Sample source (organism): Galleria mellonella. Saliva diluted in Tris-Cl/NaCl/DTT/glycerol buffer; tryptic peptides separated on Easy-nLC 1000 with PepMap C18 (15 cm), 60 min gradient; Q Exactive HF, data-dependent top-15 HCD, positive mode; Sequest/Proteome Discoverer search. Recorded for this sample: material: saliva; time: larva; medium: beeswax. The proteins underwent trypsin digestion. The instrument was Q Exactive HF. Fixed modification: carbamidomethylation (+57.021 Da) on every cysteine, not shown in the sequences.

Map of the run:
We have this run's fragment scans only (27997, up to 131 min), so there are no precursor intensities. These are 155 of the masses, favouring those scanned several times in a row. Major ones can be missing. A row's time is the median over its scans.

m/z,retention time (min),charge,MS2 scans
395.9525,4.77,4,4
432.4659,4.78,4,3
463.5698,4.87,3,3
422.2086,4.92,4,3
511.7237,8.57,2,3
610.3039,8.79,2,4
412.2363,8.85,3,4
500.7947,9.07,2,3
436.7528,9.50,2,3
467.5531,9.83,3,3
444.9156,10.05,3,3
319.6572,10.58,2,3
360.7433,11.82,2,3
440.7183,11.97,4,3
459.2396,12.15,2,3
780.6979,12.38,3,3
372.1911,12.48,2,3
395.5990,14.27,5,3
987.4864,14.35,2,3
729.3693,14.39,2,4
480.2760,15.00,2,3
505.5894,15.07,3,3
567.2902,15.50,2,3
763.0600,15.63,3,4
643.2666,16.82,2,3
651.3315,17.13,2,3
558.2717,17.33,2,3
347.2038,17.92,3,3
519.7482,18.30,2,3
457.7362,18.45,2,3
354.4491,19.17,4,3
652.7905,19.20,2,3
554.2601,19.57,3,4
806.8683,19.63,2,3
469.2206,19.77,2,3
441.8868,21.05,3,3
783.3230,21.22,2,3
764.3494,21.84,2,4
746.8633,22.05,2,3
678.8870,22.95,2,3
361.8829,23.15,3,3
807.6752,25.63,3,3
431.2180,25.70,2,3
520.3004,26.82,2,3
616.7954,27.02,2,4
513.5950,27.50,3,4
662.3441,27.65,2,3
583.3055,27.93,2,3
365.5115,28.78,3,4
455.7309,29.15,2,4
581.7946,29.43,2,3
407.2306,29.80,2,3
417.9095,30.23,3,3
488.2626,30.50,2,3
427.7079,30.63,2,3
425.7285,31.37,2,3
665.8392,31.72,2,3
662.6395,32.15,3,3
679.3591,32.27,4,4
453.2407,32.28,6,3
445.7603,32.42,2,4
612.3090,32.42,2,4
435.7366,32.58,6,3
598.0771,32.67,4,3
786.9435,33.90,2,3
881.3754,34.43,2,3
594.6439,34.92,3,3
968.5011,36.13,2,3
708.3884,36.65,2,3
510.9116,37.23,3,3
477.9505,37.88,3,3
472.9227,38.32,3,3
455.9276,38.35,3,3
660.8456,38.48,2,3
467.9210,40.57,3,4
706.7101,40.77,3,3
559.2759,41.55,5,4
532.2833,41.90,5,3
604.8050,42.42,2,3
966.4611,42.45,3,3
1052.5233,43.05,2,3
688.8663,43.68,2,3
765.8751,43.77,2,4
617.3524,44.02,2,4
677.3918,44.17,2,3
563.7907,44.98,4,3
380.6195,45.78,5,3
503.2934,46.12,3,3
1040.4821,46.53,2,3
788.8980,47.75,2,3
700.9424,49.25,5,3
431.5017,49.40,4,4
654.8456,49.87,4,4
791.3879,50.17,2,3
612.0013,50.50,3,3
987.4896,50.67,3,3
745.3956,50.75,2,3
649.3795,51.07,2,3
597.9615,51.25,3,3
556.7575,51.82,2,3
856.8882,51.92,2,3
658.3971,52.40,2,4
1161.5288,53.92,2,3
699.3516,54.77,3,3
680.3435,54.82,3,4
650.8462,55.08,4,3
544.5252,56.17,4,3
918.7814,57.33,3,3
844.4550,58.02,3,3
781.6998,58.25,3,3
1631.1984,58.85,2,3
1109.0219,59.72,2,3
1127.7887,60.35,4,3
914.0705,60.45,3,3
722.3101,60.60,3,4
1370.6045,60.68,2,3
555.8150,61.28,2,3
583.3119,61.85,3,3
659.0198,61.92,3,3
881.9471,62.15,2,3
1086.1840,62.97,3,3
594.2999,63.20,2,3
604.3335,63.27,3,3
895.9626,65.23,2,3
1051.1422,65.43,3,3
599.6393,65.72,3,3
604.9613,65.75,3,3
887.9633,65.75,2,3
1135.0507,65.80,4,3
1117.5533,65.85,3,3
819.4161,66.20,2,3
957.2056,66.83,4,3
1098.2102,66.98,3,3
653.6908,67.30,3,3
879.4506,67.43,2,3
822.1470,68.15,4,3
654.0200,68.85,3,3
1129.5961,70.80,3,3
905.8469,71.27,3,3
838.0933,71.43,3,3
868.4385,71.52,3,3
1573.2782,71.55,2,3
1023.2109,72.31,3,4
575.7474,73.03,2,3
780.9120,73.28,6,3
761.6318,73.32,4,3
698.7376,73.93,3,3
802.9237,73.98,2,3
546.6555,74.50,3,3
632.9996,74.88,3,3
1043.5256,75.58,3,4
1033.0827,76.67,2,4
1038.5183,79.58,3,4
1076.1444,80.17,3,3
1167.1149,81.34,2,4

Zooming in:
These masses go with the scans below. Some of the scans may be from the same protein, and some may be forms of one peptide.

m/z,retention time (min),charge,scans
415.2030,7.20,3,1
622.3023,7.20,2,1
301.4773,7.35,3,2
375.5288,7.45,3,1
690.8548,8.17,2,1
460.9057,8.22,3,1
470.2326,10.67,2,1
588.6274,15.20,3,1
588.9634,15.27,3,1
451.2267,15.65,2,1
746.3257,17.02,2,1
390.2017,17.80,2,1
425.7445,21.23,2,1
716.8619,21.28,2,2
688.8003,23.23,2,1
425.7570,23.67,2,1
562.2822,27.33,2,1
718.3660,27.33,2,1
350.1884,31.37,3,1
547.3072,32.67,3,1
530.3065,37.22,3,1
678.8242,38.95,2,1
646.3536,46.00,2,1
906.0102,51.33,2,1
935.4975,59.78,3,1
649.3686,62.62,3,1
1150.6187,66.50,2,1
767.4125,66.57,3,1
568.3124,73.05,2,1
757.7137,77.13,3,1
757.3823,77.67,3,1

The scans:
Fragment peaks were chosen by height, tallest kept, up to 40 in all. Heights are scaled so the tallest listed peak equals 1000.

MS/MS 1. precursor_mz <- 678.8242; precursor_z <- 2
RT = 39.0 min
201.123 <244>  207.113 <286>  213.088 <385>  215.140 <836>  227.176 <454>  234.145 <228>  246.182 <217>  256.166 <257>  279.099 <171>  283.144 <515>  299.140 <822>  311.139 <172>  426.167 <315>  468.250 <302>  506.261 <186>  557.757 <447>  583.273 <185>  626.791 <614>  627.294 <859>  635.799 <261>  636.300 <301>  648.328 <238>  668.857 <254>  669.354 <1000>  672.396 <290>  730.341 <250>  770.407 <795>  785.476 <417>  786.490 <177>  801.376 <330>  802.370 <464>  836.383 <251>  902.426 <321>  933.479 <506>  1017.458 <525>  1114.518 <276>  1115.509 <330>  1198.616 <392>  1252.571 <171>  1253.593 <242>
Shortlist:
#1 EIPDATFDSFSK, probability 98%
From: Toll-like receptor 3 (LOC113509888, A0A6J1W8A9)
Ions assigned: {"a2": 215.140, "y2": 234.145, "y4": 468.250, "y10²⁺": 557.757, "y5": 583.273, "b6": 627.294, "y6": 730.341, "y8": 902.426, "y9": 1017.458}

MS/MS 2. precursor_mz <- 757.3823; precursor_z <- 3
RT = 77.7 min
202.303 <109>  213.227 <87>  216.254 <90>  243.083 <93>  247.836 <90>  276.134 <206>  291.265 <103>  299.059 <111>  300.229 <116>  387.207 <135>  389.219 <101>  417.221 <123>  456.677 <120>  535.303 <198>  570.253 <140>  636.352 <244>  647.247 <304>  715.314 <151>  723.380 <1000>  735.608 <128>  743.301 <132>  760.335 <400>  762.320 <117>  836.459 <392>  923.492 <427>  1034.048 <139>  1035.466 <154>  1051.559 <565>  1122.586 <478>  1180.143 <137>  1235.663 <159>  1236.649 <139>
Shortlist:
#1 VCDTGNIFQLAQSISTFAAAR, probability 99%
From: ATP-dependent (S)-NAD(P)H-hydrate dehydratase (LOC113521864, A0A6J3C1R1)
Ions assigned: {"int FQ": 276.134, "int IFQ": 389.219, "y5": 535.303, "y6": 636.352, "b6": 647.247, "y7": 723.380, "b7-NH3": 743.301, "b7": 760.335, "y8": 836.459, "y9": 923.492, "b9": 1035.466, "y10": 1051.559, "y11": 1122.586, "y12": 1235.663}

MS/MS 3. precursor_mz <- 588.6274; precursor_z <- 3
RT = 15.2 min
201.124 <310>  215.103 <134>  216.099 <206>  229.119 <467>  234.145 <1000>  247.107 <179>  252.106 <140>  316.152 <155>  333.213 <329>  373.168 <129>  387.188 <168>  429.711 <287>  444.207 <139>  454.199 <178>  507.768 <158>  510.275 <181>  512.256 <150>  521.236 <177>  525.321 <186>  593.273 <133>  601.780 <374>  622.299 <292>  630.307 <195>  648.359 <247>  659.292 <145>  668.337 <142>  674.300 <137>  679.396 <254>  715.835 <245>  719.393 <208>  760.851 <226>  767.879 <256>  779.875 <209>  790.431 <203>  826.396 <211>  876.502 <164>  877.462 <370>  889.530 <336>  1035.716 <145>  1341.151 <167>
Shortlist:
#1 LDYKNDHSAASLDVSK at M+1, probability 99%
From: Gloverin-like (LOC113517245, A0A6J1WQI3)
Ions assigned: {"a2": 201.124, "int DV": 215.103, "b2": 229.119, "y2": 234.145, "int SLD": 316.152, "y3": 333.213, "int ASLD": 387.188, "y10²⁺": 507.768, "y14³⁺": 512.256, "int DYKN": 521.236, "b11²⁺": 601.780, "y12²⁺": 622.299, "y6": 648.359, "b13²⁺": 715.835, "y7": 719.393, "y14²⁺": 767.879, "y8": 790.431, "y9": 877.462}

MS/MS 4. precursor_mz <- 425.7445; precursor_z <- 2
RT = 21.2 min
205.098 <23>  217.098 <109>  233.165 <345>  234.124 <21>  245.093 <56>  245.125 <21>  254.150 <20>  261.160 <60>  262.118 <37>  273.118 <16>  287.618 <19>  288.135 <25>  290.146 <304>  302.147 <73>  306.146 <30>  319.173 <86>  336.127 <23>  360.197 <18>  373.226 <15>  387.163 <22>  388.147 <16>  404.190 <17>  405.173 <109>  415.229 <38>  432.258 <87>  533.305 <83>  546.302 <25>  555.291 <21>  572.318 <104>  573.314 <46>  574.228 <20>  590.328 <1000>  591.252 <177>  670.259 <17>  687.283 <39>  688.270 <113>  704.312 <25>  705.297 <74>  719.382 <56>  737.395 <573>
Shortlist:
#1 IFGTLGSR, probability 99%
From: Gloverin-like (LOC113517245, A0A6J1WQI3)
Ions assigned: {"int FG": 205.098, "a2": 233.165, "y2-NH3": 245.125, "b2": 261.160, "int FGT-H2O": 288.135, "y3-NH3": 302.147, "int FGT": 306.146, "y3": 319.173, "y7-H2O²⁺": 360.197, "y4-NH3": 415.229, "y4": 432.258, "y5": 533.305, "y6-H2O": 572.318, "y6": 590.328, "y7-H2O": 719.382, "y7": 737.395}

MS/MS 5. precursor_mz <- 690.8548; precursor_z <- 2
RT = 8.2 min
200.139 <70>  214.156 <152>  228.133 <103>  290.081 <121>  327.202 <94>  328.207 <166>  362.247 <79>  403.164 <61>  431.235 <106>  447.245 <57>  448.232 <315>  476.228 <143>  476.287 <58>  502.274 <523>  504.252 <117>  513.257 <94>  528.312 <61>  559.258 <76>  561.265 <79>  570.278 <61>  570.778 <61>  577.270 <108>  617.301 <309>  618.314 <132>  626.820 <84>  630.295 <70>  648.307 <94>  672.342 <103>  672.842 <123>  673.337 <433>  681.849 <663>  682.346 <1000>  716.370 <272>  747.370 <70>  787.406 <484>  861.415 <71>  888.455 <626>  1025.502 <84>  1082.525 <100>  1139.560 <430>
Shortlist:
#1 QIGGHTAVDAAAGGR, probability 99%
From: Gloverin-like (LOC113517245, A0A6J1WQI3)
Ions assigned: {"a2": 214.156, "int IGG": 228.133, "y5": 431.235, "b5-NH3": 476.228, "y6": 502.274, "y11-H2O²⁺": 504.252, "y11²⁺": 513.257, "y13-H2O²⁺": 561.265, "y13²⁺": 570.278, "y13²⁺+i": 570.778, "b6-NH3": 577.270, "y7": 617.301, "y14-NH3²⁺": 618.314, "y14²⁺": 626.820, "b7-NH3": 648.307, "precursor-H2O²⁺": 681.849, "precursor-NH3²⁺": 682.346, "y8": 716.370, "b8-NH3": 747.370, "y9": 787.406, "b9-H2O": 861.415, "y10": 888.455, "y11": 1025.502, "y12": 1082.525, "y13": 1139.560}

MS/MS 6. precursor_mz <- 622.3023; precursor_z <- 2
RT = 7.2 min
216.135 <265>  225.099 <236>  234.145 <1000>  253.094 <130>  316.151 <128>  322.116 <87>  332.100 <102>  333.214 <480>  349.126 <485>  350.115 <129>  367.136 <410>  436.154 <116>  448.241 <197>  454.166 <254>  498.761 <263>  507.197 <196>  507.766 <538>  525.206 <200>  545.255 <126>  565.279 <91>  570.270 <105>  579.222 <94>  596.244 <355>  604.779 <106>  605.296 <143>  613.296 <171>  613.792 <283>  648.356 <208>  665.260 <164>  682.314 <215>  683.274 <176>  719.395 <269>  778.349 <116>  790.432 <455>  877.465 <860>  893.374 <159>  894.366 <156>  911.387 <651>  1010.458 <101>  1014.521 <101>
Shortlist:
#1 NDHSAASLDVSK, probability 99%
From: Gloverin-like (LOC113517245, A0A6J1WQI3)
Ions assigned: {"y2-H2O": 216.135, "int HS": 225.099, "y2": 234.145, "int DH": 253.094, "int SLD": 316.151, "y3": 333.214, "b3-H2O": 349.126, "b3": 367.136, "b4-H2O": 436.154, "y4": 448.241, "b4": 454.166, "y10-H2O²⁺": 498.761, "b5-H2O": 507.197, "y10²⁺": 507.766, "b5": 525.206, "y11²⁺": 565.279, "b6-NH3": 579.222, "b6": 596.244, "precursor-H2O²⁺": 613.296, "precursor-NH3²⁺": 613.792, "y6": 648.356, "b7-H2O": 665.260, "b7": 683.274, "y7": 719.395, "b8-H2O": 778.349, "y8": 790.432, "y9": 877.465, "b9-H2O": 893.374, "b9-NH3": 894.366, "b9": 911.387, "b10": 1010.458, "y10": 1014.521}

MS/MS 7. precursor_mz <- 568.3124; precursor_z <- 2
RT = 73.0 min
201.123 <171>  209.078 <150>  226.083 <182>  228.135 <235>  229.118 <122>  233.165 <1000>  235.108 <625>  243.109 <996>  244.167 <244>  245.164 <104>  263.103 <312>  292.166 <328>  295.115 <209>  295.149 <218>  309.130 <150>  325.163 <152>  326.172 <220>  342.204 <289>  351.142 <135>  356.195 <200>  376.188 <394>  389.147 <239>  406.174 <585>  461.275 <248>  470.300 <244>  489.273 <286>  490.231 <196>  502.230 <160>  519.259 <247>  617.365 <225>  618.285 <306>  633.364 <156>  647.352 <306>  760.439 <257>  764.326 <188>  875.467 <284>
Shortlist: unknown

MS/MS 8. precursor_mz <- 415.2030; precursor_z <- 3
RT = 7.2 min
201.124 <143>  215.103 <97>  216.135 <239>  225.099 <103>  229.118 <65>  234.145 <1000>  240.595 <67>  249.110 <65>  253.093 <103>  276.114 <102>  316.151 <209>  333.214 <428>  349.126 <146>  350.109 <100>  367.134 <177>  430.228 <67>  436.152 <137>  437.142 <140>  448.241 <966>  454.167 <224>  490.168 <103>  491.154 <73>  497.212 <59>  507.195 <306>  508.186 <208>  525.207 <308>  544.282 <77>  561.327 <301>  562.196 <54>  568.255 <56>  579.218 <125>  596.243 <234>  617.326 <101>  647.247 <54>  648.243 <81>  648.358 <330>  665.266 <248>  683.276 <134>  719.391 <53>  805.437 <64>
The same neutral mass as scan 6, in a different charge state and at about the same time. The peaks in common include that scan's b5, b6, b7, y2, y3, y4, y6 and y7.
Shortlist:
#1 NDHSAASLDVSK, probability 99%
From: Gloverin-like (LOC113517245, A0A6J1WQI3)
Ions assigned: {"int SL": 201.124, "int DV": 215.103, "y2-H2O": 216.135, "int HS": 225.099, "int LD": 229.118, "y2": 234.145, "int DH": 253.093, "int SLD": 316.151, "y3": 333.214, "b3-H2O": 349.126, "b3-NH3": 350.109, "b3": 367.134, "y4-H2O": 430.228, "b4-NH3": 437.142, "y4": 448.241, "b4": 454.167, "a5": 497.212, "b5-H2O": 507.195, "b5": 525.207, "y5": 561.327, "b6-NH3": 579.218, "b6": 596.243, "y6": 648.358, "b7-H2O": 665.266, "b7": 683.276, "y7": 719.391}

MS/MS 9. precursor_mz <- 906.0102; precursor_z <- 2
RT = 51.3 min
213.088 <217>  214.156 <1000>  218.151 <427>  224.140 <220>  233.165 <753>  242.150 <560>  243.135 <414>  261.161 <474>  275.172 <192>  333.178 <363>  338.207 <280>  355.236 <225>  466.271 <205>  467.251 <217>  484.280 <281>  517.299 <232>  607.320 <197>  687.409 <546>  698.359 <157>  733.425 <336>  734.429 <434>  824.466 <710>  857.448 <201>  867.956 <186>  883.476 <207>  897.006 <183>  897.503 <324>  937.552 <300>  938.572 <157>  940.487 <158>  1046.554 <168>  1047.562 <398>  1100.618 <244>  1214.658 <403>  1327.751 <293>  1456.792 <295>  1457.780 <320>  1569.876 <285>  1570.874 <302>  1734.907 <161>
Shortlist:
#1 QIIELNYIHGLAIDAK, probability 75%
#2 anything else, probability 25%
Ions assigned: {"a2": 214.156, "y2": 218.151, "b2-H2O": 224.140, "b2": 242.150, "int IE": 243.135, "y3": 333.178, "b3-NH3": 338.207, "b3": 355.236, "b4-H2O": 466.271, "b4-NH3": 467.251, "b4": 484.280, "y5": 517.299, "y7": 687.409, "y8": 824.466, "b7-NH3": 857.448, "precursor-H2O²⁺": 897.006, "precursor-NH3²⁺": 897.503, "y9": 937.552, "y10": 1100.618, "y11": 1214.658, "y12": 1327.751, "y13": 1456.792, "y14": 1569.876, "y14+i": 1570.874}

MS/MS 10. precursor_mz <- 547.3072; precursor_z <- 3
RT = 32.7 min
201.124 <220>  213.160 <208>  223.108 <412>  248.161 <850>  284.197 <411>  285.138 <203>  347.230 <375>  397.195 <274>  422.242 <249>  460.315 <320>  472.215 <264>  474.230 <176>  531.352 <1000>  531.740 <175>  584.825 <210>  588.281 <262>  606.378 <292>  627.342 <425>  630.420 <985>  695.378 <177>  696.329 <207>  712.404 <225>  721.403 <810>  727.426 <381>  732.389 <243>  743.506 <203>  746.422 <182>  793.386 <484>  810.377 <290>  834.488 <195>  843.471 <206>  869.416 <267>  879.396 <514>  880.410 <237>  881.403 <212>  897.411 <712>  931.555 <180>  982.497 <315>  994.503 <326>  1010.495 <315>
Shortlist:
#1 GEERPPSGSLVALVTK, probability 99%
From: HDHPR (LOC113521614, A0A6J1X7Y3)
Ions assigned: {"int SL": 201.124, "int LV": 213.160, "y2": 248.161, "int LVA": 284.197, "b5²⁺": 285.138, "y3": 347.230, "y4": 460.315, "b4": 472.215, "y5": 531.352, "y6": 630.420, "y14²⁺": 727.426, "y7": 743.506, "b8": 810.377, "a9": 869.416, "b9-H2O": 879.396, "b9": 897.411, "a10": 982.497, "b10": 1010.495}

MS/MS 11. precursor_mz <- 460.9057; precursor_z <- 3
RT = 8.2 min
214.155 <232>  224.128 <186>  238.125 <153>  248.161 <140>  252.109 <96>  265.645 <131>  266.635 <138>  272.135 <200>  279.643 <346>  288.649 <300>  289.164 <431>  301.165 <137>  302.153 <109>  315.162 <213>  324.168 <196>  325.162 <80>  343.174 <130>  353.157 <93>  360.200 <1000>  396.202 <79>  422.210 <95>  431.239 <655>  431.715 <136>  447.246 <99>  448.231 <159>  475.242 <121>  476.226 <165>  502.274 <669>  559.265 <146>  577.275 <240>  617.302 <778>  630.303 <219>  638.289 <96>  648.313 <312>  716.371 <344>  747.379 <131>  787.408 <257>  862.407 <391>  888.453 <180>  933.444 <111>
The same neutral mass as scan 5, at another charge and at about the same time. Recurring here: scan 5's y5, y6, y7, y8, y9 and y10.
Shortlist:
#1 QIGGHTAVDAAAGGR, probability 99%
From: Gloverin-like (LOC113517245, A0A6J1WQI3)
Ions assigned: {"a2": 214.155, "b5-H2O²⁺": 238.125, "int GGH": 252.109, "y3-NH3": 272.135, "b6-H2O²⁺": 288.649, "y3": 289.164, "b7-H2O²⁺": 324.168, "y4-NH3": 343.174, "int GGHT": 353.157, "y4": 360.200, "y5": 431.239, "b5-H2O": 475.242, "b5-NH3": 476.226, "y6": 502.274, "b6-NH3": 577.275, "y7": 617.302, "b7-NH3": 648.313, "y8": 716.371, "b8-NH3": 747.379, "y9": 787.408, "b9-NH3": 862.407, "y10": 888.453, "b10-NH3": 933.444}

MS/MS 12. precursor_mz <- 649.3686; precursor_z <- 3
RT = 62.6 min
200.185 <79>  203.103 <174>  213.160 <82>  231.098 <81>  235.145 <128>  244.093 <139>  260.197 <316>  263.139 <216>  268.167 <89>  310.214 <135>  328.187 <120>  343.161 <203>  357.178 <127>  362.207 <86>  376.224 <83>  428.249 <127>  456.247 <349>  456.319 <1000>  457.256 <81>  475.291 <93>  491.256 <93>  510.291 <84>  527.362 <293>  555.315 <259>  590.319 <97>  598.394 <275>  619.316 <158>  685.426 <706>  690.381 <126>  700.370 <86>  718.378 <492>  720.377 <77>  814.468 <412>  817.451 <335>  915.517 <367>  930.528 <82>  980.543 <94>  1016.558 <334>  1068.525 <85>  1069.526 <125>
Shortlist:
#1 VGADLVYVITTESAAPVIK, probability 99%
From: ATP-dependent (S)-NAD(P)H-hydrate dehydratase (LOC113521864, A0A6J3C1R1)
Ions assigned: {"int TT": 203.103, "int LV": 213.160, "int TE": 231.098, "int VY-CO": 235.145, "int GAD": 244.093, "y2": 260.197, "int VY": 263.139, "int APV": 268.167, "int PVI": 310.214, "int DLV": 328.187, "b4": 343.161, "int GADL": 357.178, "int VYV": 362.207, "int LVY": 376.224, "a5": 428.249, "b5": 456.247, "y4": 456.319, "int LVYV": 475.291, "b6": 555.315, "y6": 598.394, "y7": 685.426, "a7": 690.381, "b7-H2O": 700.370, "b7": 718.378, "y8": 814.468, "b8": 817.451, "y9": 915.517, "b9": 930.528, "y10": 1016.558}

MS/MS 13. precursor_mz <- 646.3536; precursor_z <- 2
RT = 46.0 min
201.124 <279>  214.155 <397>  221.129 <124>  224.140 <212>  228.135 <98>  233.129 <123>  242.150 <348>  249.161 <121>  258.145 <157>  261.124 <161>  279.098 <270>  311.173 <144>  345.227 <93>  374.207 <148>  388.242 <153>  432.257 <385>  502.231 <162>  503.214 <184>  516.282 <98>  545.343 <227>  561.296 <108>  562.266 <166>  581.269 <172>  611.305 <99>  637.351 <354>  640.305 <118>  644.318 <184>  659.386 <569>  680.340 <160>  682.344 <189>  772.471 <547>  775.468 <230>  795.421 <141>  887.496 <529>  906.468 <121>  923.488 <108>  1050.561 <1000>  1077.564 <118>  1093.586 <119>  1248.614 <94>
Shortlist:
#1 QLYDLNLSGIR, probability 99%
From: Toll-like receptor 3 (LOC113509888, A0A6J1W8A9)
Ions assigned: {"int LS": 201.124, "a2": 214.155, "b2-H2O": 224.140, "int LN": 228.135, "b2": 242.150, "int LSG": 258.145, "int YD": 279.098, "y3": 345.227, "y4": 432.257, "b4-H2O": 502.231, "b4-NH3": 503.214, "y5": 545.343, "precursor-H2O²⁺": 637.351, "y6": 659.386, "y7": 772.471, "y8": 887.496, "y9": 1050.561}

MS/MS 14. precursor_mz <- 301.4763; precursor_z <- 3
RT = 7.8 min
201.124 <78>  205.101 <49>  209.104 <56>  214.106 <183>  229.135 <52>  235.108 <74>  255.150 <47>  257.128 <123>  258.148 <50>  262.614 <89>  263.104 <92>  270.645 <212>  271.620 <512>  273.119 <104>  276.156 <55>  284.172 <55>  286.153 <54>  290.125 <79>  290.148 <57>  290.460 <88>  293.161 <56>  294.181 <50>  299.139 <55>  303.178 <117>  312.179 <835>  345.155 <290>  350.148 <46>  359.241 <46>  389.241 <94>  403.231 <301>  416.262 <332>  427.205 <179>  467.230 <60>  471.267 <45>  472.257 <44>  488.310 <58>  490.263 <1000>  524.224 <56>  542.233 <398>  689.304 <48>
Shortlist:
#1 NVFDDHR, probability 98%
From: Gloverin-like (LOC113517245, A0A6J1WQI3)
Ions assigned: {"y3-H2O²⁺": 205.101, "y3²⁺": 214.106, "y4-H2O²⁺": 262.614, "y4-NH3²⁺": 263.104, "y4²⁺": 271.620, "y2": 312.179, "y5²⁺": 345.155, "y3": 427.205, "y4-H2O": 524.224, "y4": 542.233, "y5": 689.304}

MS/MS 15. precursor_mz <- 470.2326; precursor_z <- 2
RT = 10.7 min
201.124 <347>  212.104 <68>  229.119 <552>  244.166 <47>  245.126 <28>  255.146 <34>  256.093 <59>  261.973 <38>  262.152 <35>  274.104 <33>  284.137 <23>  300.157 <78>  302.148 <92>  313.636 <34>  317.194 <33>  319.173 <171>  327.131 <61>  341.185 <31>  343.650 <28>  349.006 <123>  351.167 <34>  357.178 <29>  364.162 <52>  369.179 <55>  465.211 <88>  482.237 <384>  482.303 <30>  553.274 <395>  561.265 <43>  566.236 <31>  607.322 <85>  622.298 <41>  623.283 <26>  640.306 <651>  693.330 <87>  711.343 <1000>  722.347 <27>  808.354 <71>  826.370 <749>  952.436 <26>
Shortlist:
#1 LDASAYGSR, probability 99%
From: Gloverin-like (LOC113517245, A0A6J1WQI3)
Ions assigned: {"a2": 201.124, "b2": 229.119, "y2-NH3": 245.126, "int DAS-H2O": 256.093, "y2": 262.152, "int DAS": 274.104, "b3": 300.157, "y3-NH3": 302.148, "y3": 319.173, "b4-H2O": 369.179, "y4-NH3": 465.211, "y4": 482.237, "y5": 553.274, "y6-H2O": 622.298, "y6-NH3": 623.283, "y6": 640.306, "y7-H2O": 693.330, "y7": 711.343, "y8-H2O": 808.354, "y8": 826.370}
Probably co-isolated: LAGDVTEDPEHPK, 3+, precursor 469.90. Ions: y2 244.166, b4 357.178, y5 607.322, y6 722.347, y8 952.436

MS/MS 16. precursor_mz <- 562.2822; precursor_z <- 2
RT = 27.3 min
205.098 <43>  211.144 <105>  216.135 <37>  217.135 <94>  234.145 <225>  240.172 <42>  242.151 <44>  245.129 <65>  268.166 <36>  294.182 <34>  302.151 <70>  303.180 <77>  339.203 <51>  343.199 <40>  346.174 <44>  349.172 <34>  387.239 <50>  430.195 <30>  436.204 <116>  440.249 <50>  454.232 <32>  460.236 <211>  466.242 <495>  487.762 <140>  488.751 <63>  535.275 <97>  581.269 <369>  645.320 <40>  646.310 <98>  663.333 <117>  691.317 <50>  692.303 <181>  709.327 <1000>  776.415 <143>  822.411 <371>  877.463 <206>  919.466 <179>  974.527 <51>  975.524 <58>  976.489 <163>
Shortlist:
#1 FGPLQDYGAR, probability 99%
From: Gloverin-like (LOC113517245, A0A6J1WQI3)
Ions assigned: {"b2": 205.098, "int PL": 211.144, "int LQ": 242.151, "int GPL": 268.166, "b3": 302.151, "y3": 303.180, "int PLQ": 339.203, "int PLQD": 454.232, "y8²⁺": 460.236, "y4": 466.242, "y9²⁺": 488.751, "y5": 581.269, "y6-H2O": 691.317, "y6-NH3": 692.303, "y6": 709.327, "y7": 822.411, "y8": 919.466, "y9": 976.489}
Probably co-isolated: FPTIQVSDSK, 2+, precursor 561.30. Ions: y2 234.145, b2 245.129, y3 349.172, y4 436.204, y5 535.275, y6 663.333, y7 776.415, y8 877.463

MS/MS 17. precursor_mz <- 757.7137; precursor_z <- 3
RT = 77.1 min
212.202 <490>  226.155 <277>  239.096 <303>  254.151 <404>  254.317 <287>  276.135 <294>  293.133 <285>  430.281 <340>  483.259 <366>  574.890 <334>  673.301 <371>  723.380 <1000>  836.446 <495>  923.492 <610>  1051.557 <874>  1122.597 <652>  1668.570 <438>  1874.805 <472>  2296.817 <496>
Shortlist:
#1 VCDTGNIFQLAQSISTFAAAR at M+1, probability 75%
#2 VCDTGN[Deamidated]IFQLAQSISTFAAAR, probability 10%
#3 anything else, probability 15%
Deamidation and a 13C precursor both add about 1 Da.
From: ATP-dependent (S)-NAD(P)H-hydrate dehydratase (LOC113521864, A0A6J3C1R1)
Ions assigned (top candidate): {"int FQ": 276.135, "y7": 723.380, "y8": 836.446, "y9": 923.492, "y10": 1051.557, "y11": 1122.597}

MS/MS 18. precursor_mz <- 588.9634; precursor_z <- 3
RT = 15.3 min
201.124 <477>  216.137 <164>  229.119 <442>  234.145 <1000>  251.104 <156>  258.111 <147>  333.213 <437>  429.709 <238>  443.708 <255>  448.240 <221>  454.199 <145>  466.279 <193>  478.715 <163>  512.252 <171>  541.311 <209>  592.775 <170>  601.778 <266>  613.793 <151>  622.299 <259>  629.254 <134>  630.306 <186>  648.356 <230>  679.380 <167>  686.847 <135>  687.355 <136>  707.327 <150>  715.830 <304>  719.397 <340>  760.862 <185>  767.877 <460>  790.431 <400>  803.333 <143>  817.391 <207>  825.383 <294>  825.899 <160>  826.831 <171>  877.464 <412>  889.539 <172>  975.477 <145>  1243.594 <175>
Shortlist:
#1 LDYKNDHSAASLDVSK at M+2, probability 99%
From: Gloverin-like (LOC113517245, A0A6J1WQI3)
Ions assigned: {"a2": 201.124, "y2-H2O": 216.137, "b2": 229.119, "y2": 234.145, "y3": 333.213, "b7²⁺": 443.708, "y4": 448.240, "y14³⁺": 512.252, "b11-H2O²⁺": 592.775, "b11²⁺": 601.778, "y12-NH3²⁺": 613.793, "y12²⁺": 622.299, "y6": 648.356, "b13²⁺": 715.830, "y7": 719.397, "y14²⁺": 767.877, "y8": 790.431, "y9": 877.464, "y12": 1243.594}

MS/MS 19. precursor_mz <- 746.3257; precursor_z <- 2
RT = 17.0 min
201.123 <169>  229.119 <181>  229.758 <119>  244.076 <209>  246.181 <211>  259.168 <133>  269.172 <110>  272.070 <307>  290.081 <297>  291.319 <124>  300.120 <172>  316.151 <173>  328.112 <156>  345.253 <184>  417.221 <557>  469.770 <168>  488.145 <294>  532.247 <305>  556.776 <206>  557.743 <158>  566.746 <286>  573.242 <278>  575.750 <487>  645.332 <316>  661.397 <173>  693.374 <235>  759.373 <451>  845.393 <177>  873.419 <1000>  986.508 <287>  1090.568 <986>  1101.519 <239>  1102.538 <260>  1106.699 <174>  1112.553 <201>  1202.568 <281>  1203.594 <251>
Shortlist:
#1 ECTDINNLDNQR, probability 90%
From: ATP-dependent (S)-NAD(P)H-hydrate dehydratase (LOC113521864, A0A6J3C1R1)
Ions assigned: {"int DI-CO": 201.123, "int DI": 229.119, "b2-H2O": 272.070, "b2": 290.081, "y3": 417.221, "b4-H2O": 488.145, "y4": 532.247, "y5": 645.332, "y6": 759.373, "y7": 873.419, "y8": 986.508, "y9": 1101.519, "y10": 1202.568}

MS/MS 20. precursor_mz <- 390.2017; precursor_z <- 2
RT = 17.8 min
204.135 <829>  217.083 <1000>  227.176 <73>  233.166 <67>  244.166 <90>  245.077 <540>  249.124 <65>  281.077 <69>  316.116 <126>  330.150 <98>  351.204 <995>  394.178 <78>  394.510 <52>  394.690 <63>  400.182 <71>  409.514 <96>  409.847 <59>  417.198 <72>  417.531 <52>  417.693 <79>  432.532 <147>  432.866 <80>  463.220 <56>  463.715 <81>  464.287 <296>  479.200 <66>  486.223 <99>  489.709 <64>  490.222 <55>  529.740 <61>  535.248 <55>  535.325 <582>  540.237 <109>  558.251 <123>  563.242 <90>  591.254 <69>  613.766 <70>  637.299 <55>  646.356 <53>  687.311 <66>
Shortlist:
#1 DEALFGK, probability 98%
From: Gloverin-like (LOC113517245, A0A6J1WQI3)
Ions assigned: {"y2": 204.135, "a2": 217.083, "b2": 245.077, "b3": 316.116, "y3": 351.204, "y4": 464.287, "y5": 535.325, "b5-H2O": 558.251, "y6-H2O": 646.356}

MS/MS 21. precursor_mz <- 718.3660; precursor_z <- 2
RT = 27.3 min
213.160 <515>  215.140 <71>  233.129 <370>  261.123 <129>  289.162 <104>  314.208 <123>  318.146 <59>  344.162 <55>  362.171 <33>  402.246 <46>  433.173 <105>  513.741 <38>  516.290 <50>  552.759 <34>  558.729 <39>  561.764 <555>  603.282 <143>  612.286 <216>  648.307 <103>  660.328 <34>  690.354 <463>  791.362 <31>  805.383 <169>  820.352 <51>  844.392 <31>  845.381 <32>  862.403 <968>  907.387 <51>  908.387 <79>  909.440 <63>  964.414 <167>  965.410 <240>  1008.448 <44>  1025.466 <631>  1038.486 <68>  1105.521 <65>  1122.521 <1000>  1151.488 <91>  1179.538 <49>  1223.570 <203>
Shortlist:
#1 VLTPYGDSSNLGGR, probability 99%
From: Gloverin-like (LOC113517245, A0A6J1WQI3)
Ions assigned: {"b2": 213.160, "int LT": 215.140, "int PY-CO": 233.129, "int PY": 261.123, "y3": 289.162, "b3": 314.208, "int PYG": 318.146, "int TPY-H2O": 344.162, "int TPY": 362.171, "y4": 402.246, "int PYGD": 433.173, "y5": 516.290, "y11-H2O²⁺": 552.759, "y11²⁺": 561.764, "y12-H2O²⁺": 603.282, "y12²⁺": 612.286, "y7": 690.354, "y8": 805.383, "y9-H2O": 844.392, "y9-NH3": 845.381, "y9": 862.403, "y10-NH3": 1008.448, "y10": 1025.466, "y11": 1122.521, "y12": 1223.570}
Probably co-isolated: IGLWGSGDGQSNSR, 2+, precursor 717.34. Ions: y6 648.307, y8 820.352, y9 907.387, y10 964.414

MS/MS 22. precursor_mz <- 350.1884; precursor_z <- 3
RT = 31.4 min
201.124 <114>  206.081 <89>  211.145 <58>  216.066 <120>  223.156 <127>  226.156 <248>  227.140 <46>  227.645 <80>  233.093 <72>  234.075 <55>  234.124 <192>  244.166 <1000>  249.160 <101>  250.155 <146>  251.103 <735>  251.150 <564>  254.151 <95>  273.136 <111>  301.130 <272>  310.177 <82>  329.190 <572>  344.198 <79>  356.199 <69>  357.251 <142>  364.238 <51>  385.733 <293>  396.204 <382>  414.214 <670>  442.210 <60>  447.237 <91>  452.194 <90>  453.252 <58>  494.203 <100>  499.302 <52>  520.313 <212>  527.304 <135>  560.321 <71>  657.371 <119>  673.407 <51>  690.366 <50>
Shortlist:
#1 DYLHYLPK, probability 99%
From: Small ribosomal subunit protein uS17 (LOC113522237, A0ABM3MDL8)
Ions assigned: {"int LP": 211.145, "int LH-CO": 223.156, "y2-H2O": 226.156, "y2-NH3": 227.140, "y2": 244.166, "a2": 251.103, "int LH": 251.150, "int HY-CO": 273.136, "int HY": 301.130, "y5²⁺": 329.190, "y3": 357.251, "y6²⁺": 385.733, "int YLH": 414.214, "y4": 520.313, "y5": 657.371}

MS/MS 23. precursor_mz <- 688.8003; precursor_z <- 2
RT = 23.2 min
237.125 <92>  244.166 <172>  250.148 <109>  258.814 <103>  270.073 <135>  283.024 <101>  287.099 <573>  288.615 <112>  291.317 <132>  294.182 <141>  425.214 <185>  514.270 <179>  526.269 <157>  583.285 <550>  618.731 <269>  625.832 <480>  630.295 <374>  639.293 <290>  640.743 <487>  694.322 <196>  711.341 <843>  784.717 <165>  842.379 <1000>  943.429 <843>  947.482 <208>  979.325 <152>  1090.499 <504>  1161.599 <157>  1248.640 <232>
Shortlist:
#1 NGDFTMQGTYSR, probability 99%
From: Gloverin-like (LOC113517245, A0A6J1WQI3)
Ions assigned: {"b3-NH3": 270.073, "b3": 287.099, "y3": 425.214, "y5": 583.285, "y6-NH3": 694.322, "y6": 711.341, "y7": 842.379, "y8": 943.429, "y9": 1090.499}

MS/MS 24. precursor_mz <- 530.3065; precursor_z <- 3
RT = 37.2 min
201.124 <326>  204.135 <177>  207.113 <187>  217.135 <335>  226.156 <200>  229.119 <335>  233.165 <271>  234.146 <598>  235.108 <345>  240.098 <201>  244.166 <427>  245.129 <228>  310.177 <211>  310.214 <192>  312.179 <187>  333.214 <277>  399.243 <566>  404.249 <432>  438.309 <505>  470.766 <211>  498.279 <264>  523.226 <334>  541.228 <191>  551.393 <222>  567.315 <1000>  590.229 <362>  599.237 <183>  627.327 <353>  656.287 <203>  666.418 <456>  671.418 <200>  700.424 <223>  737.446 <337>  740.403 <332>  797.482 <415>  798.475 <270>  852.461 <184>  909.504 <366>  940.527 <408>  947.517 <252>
Shortlist:
#1 KPLVIDADGLYAVSK, probability 99%
From: ATP-dependent (S)-NAD(P)H-hydrate dehydratase (LOC113521864, A0A6J3C1R1)
Ions assigned: {"b2": 226.156, "y2": 234.146, "int PLV": 310.214, "y3": 333.214, "y4": 404.249, "b4": 438.309, "b5": 551.393, "y5": 567.315, "b6": 666.418, "b9": 909.504}

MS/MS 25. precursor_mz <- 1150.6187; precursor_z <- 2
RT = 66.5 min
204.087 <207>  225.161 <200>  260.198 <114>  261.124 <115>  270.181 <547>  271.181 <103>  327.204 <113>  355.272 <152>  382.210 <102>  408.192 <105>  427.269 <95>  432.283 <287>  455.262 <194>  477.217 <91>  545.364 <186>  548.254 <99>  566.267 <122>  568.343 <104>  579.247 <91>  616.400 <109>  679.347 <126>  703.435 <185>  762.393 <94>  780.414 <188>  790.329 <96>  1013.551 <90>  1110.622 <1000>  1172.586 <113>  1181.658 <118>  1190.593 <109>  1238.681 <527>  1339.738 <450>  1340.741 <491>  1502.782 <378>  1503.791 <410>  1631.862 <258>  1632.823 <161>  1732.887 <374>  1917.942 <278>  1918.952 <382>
Shortlist:
#1 IGVIGGATEYTGAPYFSAITALK, probability 99%
From: ATP-dependent (S)-NAD(P)H-hydrate dehydratase (LOC113521864, A0A6J3C1R1)
Ions assigned: {"y2": 260.198, "int PY": 261.124, "b3": 270.181, "int GVIG": 327.204, "int PYF": 408.192, "y4": 432.283, "y5": 545.364, "b7": 568.343, "y6": 616.400, "int PYFSAI": 679.347, "y7": 703.435, "b9-H2O": 780.414, "y9": 1013.551, "y10": 1110.622, "b13-H2O": 1172.586, "y11": 1181.658, "b13": 1190.593, "y12": 1238.681, "y13": 1339.738, "y13+i": 1340.741, "y14": 1502.782, "y14+i": 1503.791, "y15": 1631.862, "y16": 1732.887, "y19": 1917.942, "y19+i": 1918.952}

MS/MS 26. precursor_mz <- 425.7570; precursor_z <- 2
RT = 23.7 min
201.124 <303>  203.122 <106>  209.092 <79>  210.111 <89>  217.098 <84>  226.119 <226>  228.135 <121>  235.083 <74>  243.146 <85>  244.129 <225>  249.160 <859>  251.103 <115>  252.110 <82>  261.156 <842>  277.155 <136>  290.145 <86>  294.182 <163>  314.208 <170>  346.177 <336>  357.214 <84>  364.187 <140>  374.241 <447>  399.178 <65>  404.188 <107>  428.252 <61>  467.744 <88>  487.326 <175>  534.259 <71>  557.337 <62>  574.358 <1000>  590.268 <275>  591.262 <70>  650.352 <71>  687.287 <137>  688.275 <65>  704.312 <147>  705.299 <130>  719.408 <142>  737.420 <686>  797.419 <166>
Shortlist:
#1 IYSLLNK, probability 99%
From: ATP-dependent (S)-NAD(P)H-hydrate dehydratase (LOC113521864, A0A6J3C1R1)
Ions assigned: {"int SL": 201.124, "int LN": 228.135, "y2-H2O": 243.146, "y2-NH3": 244.129, "a2": 249.160, "int YS": 251.103, "y2": 261.156, "b2": 277.155, "int SLL": 314.208, "b3-H2O": 346.177, "y3-NH3": 357.214, "b3": 364.187, "y3": 374.241, "int SLLN": 428.252, "y4": 487.326, "y5": 574.358, "y6-H2O": 719.408, "y6": 737.420}

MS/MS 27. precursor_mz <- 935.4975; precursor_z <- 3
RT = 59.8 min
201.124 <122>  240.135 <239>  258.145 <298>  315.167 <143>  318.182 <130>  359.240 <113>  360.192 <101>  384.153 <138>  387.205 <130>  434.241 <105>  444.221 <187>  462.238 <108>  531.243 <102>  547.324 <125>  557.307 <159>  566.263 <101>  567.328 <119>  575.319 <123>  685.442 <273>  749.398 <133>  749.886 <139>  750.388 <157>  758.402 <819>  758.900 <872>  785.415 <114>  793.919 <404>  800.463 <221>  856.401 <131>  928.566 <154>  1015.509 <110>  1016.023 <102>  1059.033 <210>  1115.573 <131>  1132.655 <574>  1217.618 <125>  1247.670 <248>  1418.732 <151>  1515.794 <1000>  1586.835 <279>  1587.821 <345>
Shortlist: unassigned

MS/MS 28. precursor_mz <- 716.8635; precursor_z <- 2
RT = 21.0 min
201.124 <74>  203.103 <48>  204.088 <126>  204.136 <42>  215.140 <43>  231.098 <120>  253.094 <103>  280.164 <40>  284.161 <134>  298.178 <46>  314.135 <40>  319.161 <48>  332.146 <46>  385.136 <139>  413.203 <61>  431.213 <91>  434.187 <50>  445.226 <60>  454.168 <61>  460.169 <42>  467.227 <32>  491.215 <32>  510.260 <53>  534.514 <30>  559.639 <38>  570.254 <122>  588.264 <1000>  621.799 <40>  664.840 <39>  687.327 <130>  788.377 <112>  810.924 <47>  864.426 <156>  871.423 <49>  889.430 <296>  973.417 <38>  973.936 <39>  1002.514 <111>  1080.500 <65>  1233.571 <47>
Shortlist:
#1 VTTEITTVPGDDGK, probability 99%
From: Protein takeout-like (LOC113517168, A0ABM3MW99)
Ions assigned: {"b2": 201.124, "int TT": 203.103, "y2": 204.136, "int IT": 215.140, "int TE": 231.098, "int TVP-H2O": 280.164, "b3-H2O": 284.161, "int TVP": 298.178, "int TTE-H2O": 314.135, "y3": 319.161, "int TTE": 332.146, "int PGDD": 385.136, "b4-H2O": 413.203, "b4": 431.213, "y4": 434.187, "y5": 491.215, "y6-H2O": 570.254, "y6": 588.264, "y7": 687.327, "y8": 788.377, "y9-H2O": 871.423, "y9": 889.430, "y10": 1002.514}

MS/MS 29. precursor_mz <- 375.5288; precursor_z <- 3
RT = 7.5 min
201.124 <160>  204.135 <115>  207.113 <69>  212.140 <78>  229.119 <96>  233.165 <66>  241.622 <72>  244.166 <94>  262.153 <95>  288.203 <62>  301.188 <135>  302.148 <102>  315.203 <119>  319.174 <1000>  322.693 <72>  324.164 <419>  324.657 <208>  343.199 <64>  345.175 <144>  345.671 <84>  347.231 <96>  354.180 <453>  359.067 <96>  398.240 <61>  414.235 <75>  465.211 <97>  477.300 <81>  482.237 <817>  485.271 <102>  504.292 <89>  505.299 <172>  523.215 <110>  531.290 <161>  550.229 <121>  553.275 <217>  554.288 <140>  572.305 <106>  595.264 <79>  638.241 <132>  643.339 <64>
Against scan 15, the neutral mass is about 185.11 Da heavier. Shared peaks include scan 15's y2, y3, y4 and y5. Shifted by that mass: scan 15's b2 to 414.235 (b4 here), b3 to 485.271 (b5 here).
Shortlist:
#1 GKLDASAYGSR, probability 99%
From: Gloverin-like (LOC113517245, A0A6J1WQI3)
Ions assigned: {"int LD-CO": 201.124, "int LD": 229.119, "y4²⁺": 241.622, "y2": 262.153, "y3-NH3": 302.148, "y3": 319.174, "b4": 414.235, "y4-NH3": 465.211, "y4": 482.237, "b5": 485.271, "y5": 553.275, "b6": 572.305, "b7": 643.339}

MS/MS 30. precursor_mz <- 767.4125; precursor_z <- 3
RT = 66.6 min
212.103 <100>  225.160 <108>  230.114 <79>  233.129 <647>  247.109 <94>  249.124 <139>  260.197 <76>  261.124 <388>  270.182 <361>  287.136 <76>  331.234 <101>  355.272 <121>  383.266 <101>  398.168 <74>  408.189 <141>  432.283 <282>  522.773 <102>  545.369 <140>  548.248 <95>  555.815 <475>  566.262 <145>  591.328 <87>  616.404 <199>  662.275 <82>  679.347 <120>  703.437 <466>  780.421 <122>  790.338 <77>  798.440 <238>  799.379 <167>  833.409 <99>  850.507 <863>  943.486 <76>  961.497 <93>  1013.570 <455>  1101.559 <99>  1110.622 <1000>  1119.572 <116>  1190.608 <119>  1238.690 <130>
Same neutral mass as scan 25, at another charge and at about the same time. Shared peaks include scan 25's y2, y4, y5, y6, y7, y9, y10 and y12.
Shortlist:
#1 IGVIGGATEYTGAPYFSAITALK, probability 99%
From: ATP-dependent (S)-NAD(P)H-hydrate dehydratase (LOC113521864, A0A6J3C1R1)
Ions assigned: {"int GAT-H2O": 212.103, "int GAT": 230.114, "int PY-CO": 233.129, "y2": 260.197, "int PY": 261.124, "b3": 270.182, "int GGAT": 287.136, "y3": 331.234, "a4": 355.272, "b4": 383.266, "y4": 432.283, "y5": 545.369, "y10²⁺": 555.815, "int PYFSA": 566.262, "y11²⁺": 591.328, "y6": 616.404, "int PYFSAI": 679.347, "y7": 703.437, "b9-H2O": 780.421, "b9": 798.440, "y8": 850.507, "b10-H2O": 943.486, "b10": 961.497, "y9": 1013.570, "b12-H2O": 1101.559, "y10": 1110.622, "b12": 1119.572, "b13": 1190.608, "y12": 1238.690}

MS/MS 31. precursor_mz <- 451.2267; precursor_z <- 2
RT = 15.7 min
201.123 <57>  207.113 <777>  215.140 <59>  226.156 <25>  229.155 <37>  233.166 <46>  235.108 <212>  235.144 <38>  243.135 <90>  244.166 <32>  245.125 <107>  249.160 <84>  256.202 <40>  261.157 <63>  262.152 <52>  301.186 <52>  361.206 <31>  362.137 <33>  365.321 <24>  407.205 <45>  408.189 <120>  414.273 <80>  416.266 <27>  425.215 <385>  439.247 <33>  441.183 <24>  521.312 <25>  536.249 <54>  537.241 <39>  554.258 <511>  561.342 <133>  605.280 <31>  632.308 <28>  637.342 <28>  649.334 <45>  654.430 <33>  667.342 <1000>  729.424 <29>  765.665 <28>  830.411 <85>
Shortlist:
#1 AYLEYSR, probability 99%
From: ATP-dependent (S)-NAD(P)H-hydrate dehydratase (LOC113521864, A0A6J3C1R1)
Ions assigned: {"a2": 207.113, "int LE-CO": 215.140, "b2": 235.108, "int LE": 243.135, "y2-NH3": 245.125, "y2": 262.152, "y3-H2O": 407.205, "y3-NH3": 408.189, "y3": 425.215, "y4-H2O": 536.249, "y4": 554.258, "y5-H2O": 649.334, "y5": 667.342, "y6": 830.411}

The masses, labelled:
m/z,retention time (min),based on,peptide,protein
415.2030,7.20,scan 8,NDHSAASLDVSK,Gloverin-like (A0A6J1WQI3)
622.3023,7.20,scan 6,NDHSAASLDVSK,Gloverin-like (A0A6J1WQI3)
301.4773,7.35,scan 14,NVFDDHR,Gloverin-like (A0A6J1WQI3)
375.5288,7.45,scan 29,GKLDASAYGSR,Gloverin-like (A0A6J1WQI3)
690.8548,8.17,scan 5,QIGGHTAVDAAAGGR,Gloverin-like (A0A6J1WQI3)
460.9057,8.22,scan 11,QIGGHTAVDAAAGGR,Gloverin-like (A0A6J1WQI3)
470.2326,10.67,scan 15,LDASAYGSR,Gloverin-like (A0A6J1WQI3)
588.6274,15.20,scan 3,LDYKNDHSAASLDVSK at M+1,Gloverin-like (A0A6J1WQI3)
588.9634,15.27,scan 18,LDYKNDHSAASLDVSK at M+2,Gloverin-like (A0A6J1WQI3)
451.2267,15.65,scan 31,AYLEYSR,ATP-dependent (S)-NAD(P)H-hydrate dehydratase (A0A6J3C1R1)
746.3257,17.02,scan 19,ECTDINNLDNQR,ATP-dependent (S)-NAD(P)H-hydrate dehydratase (A0A6J3C1R1)
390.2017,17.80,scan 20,DEALFGK,Gloverin-like (A0A6J1WQI3)
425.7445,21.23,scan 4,IFGTLGSR,Gloverin-like (A0A6J1WQI3)
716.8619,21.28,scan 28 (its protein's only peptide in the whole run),VTTEITTVPGDDGK,Protein takeout-like (A0ABM3MW99) (rests on one peptide)
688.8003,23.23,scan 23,NGDFTMQGTYSR,Gloverin-like (A0A6J1WQI3)
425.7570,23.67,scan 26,IYSLLNK,ATP-dependent (S)-NAD(P)H-hydrate dehydratase (A0A6J3C1R1)
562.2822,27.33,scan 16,FGPLQDYGAR,Gloverin-like (A0A6J1WQI3)
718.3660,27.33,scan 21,VLTPYGDSSNLGGR,Gloverin-like (A0A6J1WQI3)
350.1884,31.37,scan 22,DYLHYLPK,Small ribosomal subunit protein uS17 (A0ABM3MDL8)
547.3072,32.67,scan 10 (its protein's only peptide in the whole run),GEERPPSGSLVALVTK,HDHPR (A0A6J1X7Y3) (rests on one peptide)
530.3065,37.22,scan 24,KPLVIDADGLYAVSK,ATP-dependent (S)-NAD(P)H-hydrate dehydratase (A0A6J3C1R1)
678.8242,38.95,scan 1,EIPDATFDSFSK,Toll-like receptor 3 (A0A6J1W8A9)
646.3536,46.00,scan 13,QLYDLNLSGIR,Toll-like receptor 3 (A0A6J1W8A9)
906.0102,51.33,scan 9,QIIELNYIHGLAIDAK (uncertain),-
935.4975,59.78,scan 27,unknown,-
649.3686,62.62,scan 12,VGADLVYVITTESAAPVIK,ATP-dependent (S)-NAD(P)H-hydrate dehydratase (A0A6J3C1R1)
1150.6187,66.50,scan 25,IGVIGGATEYTGAPYFSAITALK,ATP-dependent (S)-NAD(P)H-hydrate dehydratase (A0A6J3C1R1)
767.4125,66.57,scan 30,IGVIGGATEYTGAPYFSAITALK,ATP-dependent (S)-NAD(P)H-hydrate dehydratase (A0A6J3C1R1)
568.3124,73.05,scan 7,unknown,-
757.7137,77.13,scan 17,VCDTGNIFQLAQSISTFAAAR at M+1 (uncertain),ATP-dependent (S)-NAD(P)H-hydrate dehydratase (A0A6J3C1R1)
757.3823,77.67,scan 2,VCDTGNIFQLAQSISTFAAAR,ATP-dependent (S)-NAD(P)H-hydrate dehydratase (A0A6J3C1R1)

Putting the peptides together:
- Scans 1 and 13: 2 peptides of Toll-like receptor 3 (LOC113509888, A0A6J1W8A9). These scans cover residues 196-207 and 661-671 of its 1113 residues.
- Scans 2, 12, 17, 19, 24, 25, 26, 30 and 31: 7 peptides of ATP-dependent (S)-NAD(P)H-hydrate dehydratase (LOC113521864, A0A6J3C1R1). These scans cover residues 41-52, 75-116, 136-142, 174-188, 286-306 and 315-321 of its 344 residues.
- Scans 3, 4, 5, 6, 8, 11, 14, 15, 16, 18, 20, 21, 23 and 29: 11 peptides of Gloverin-like (LOC113517245, A0A6J1WQI3). These scans cover residues 69-83, 89-151 and 157-178 of its 185 residues.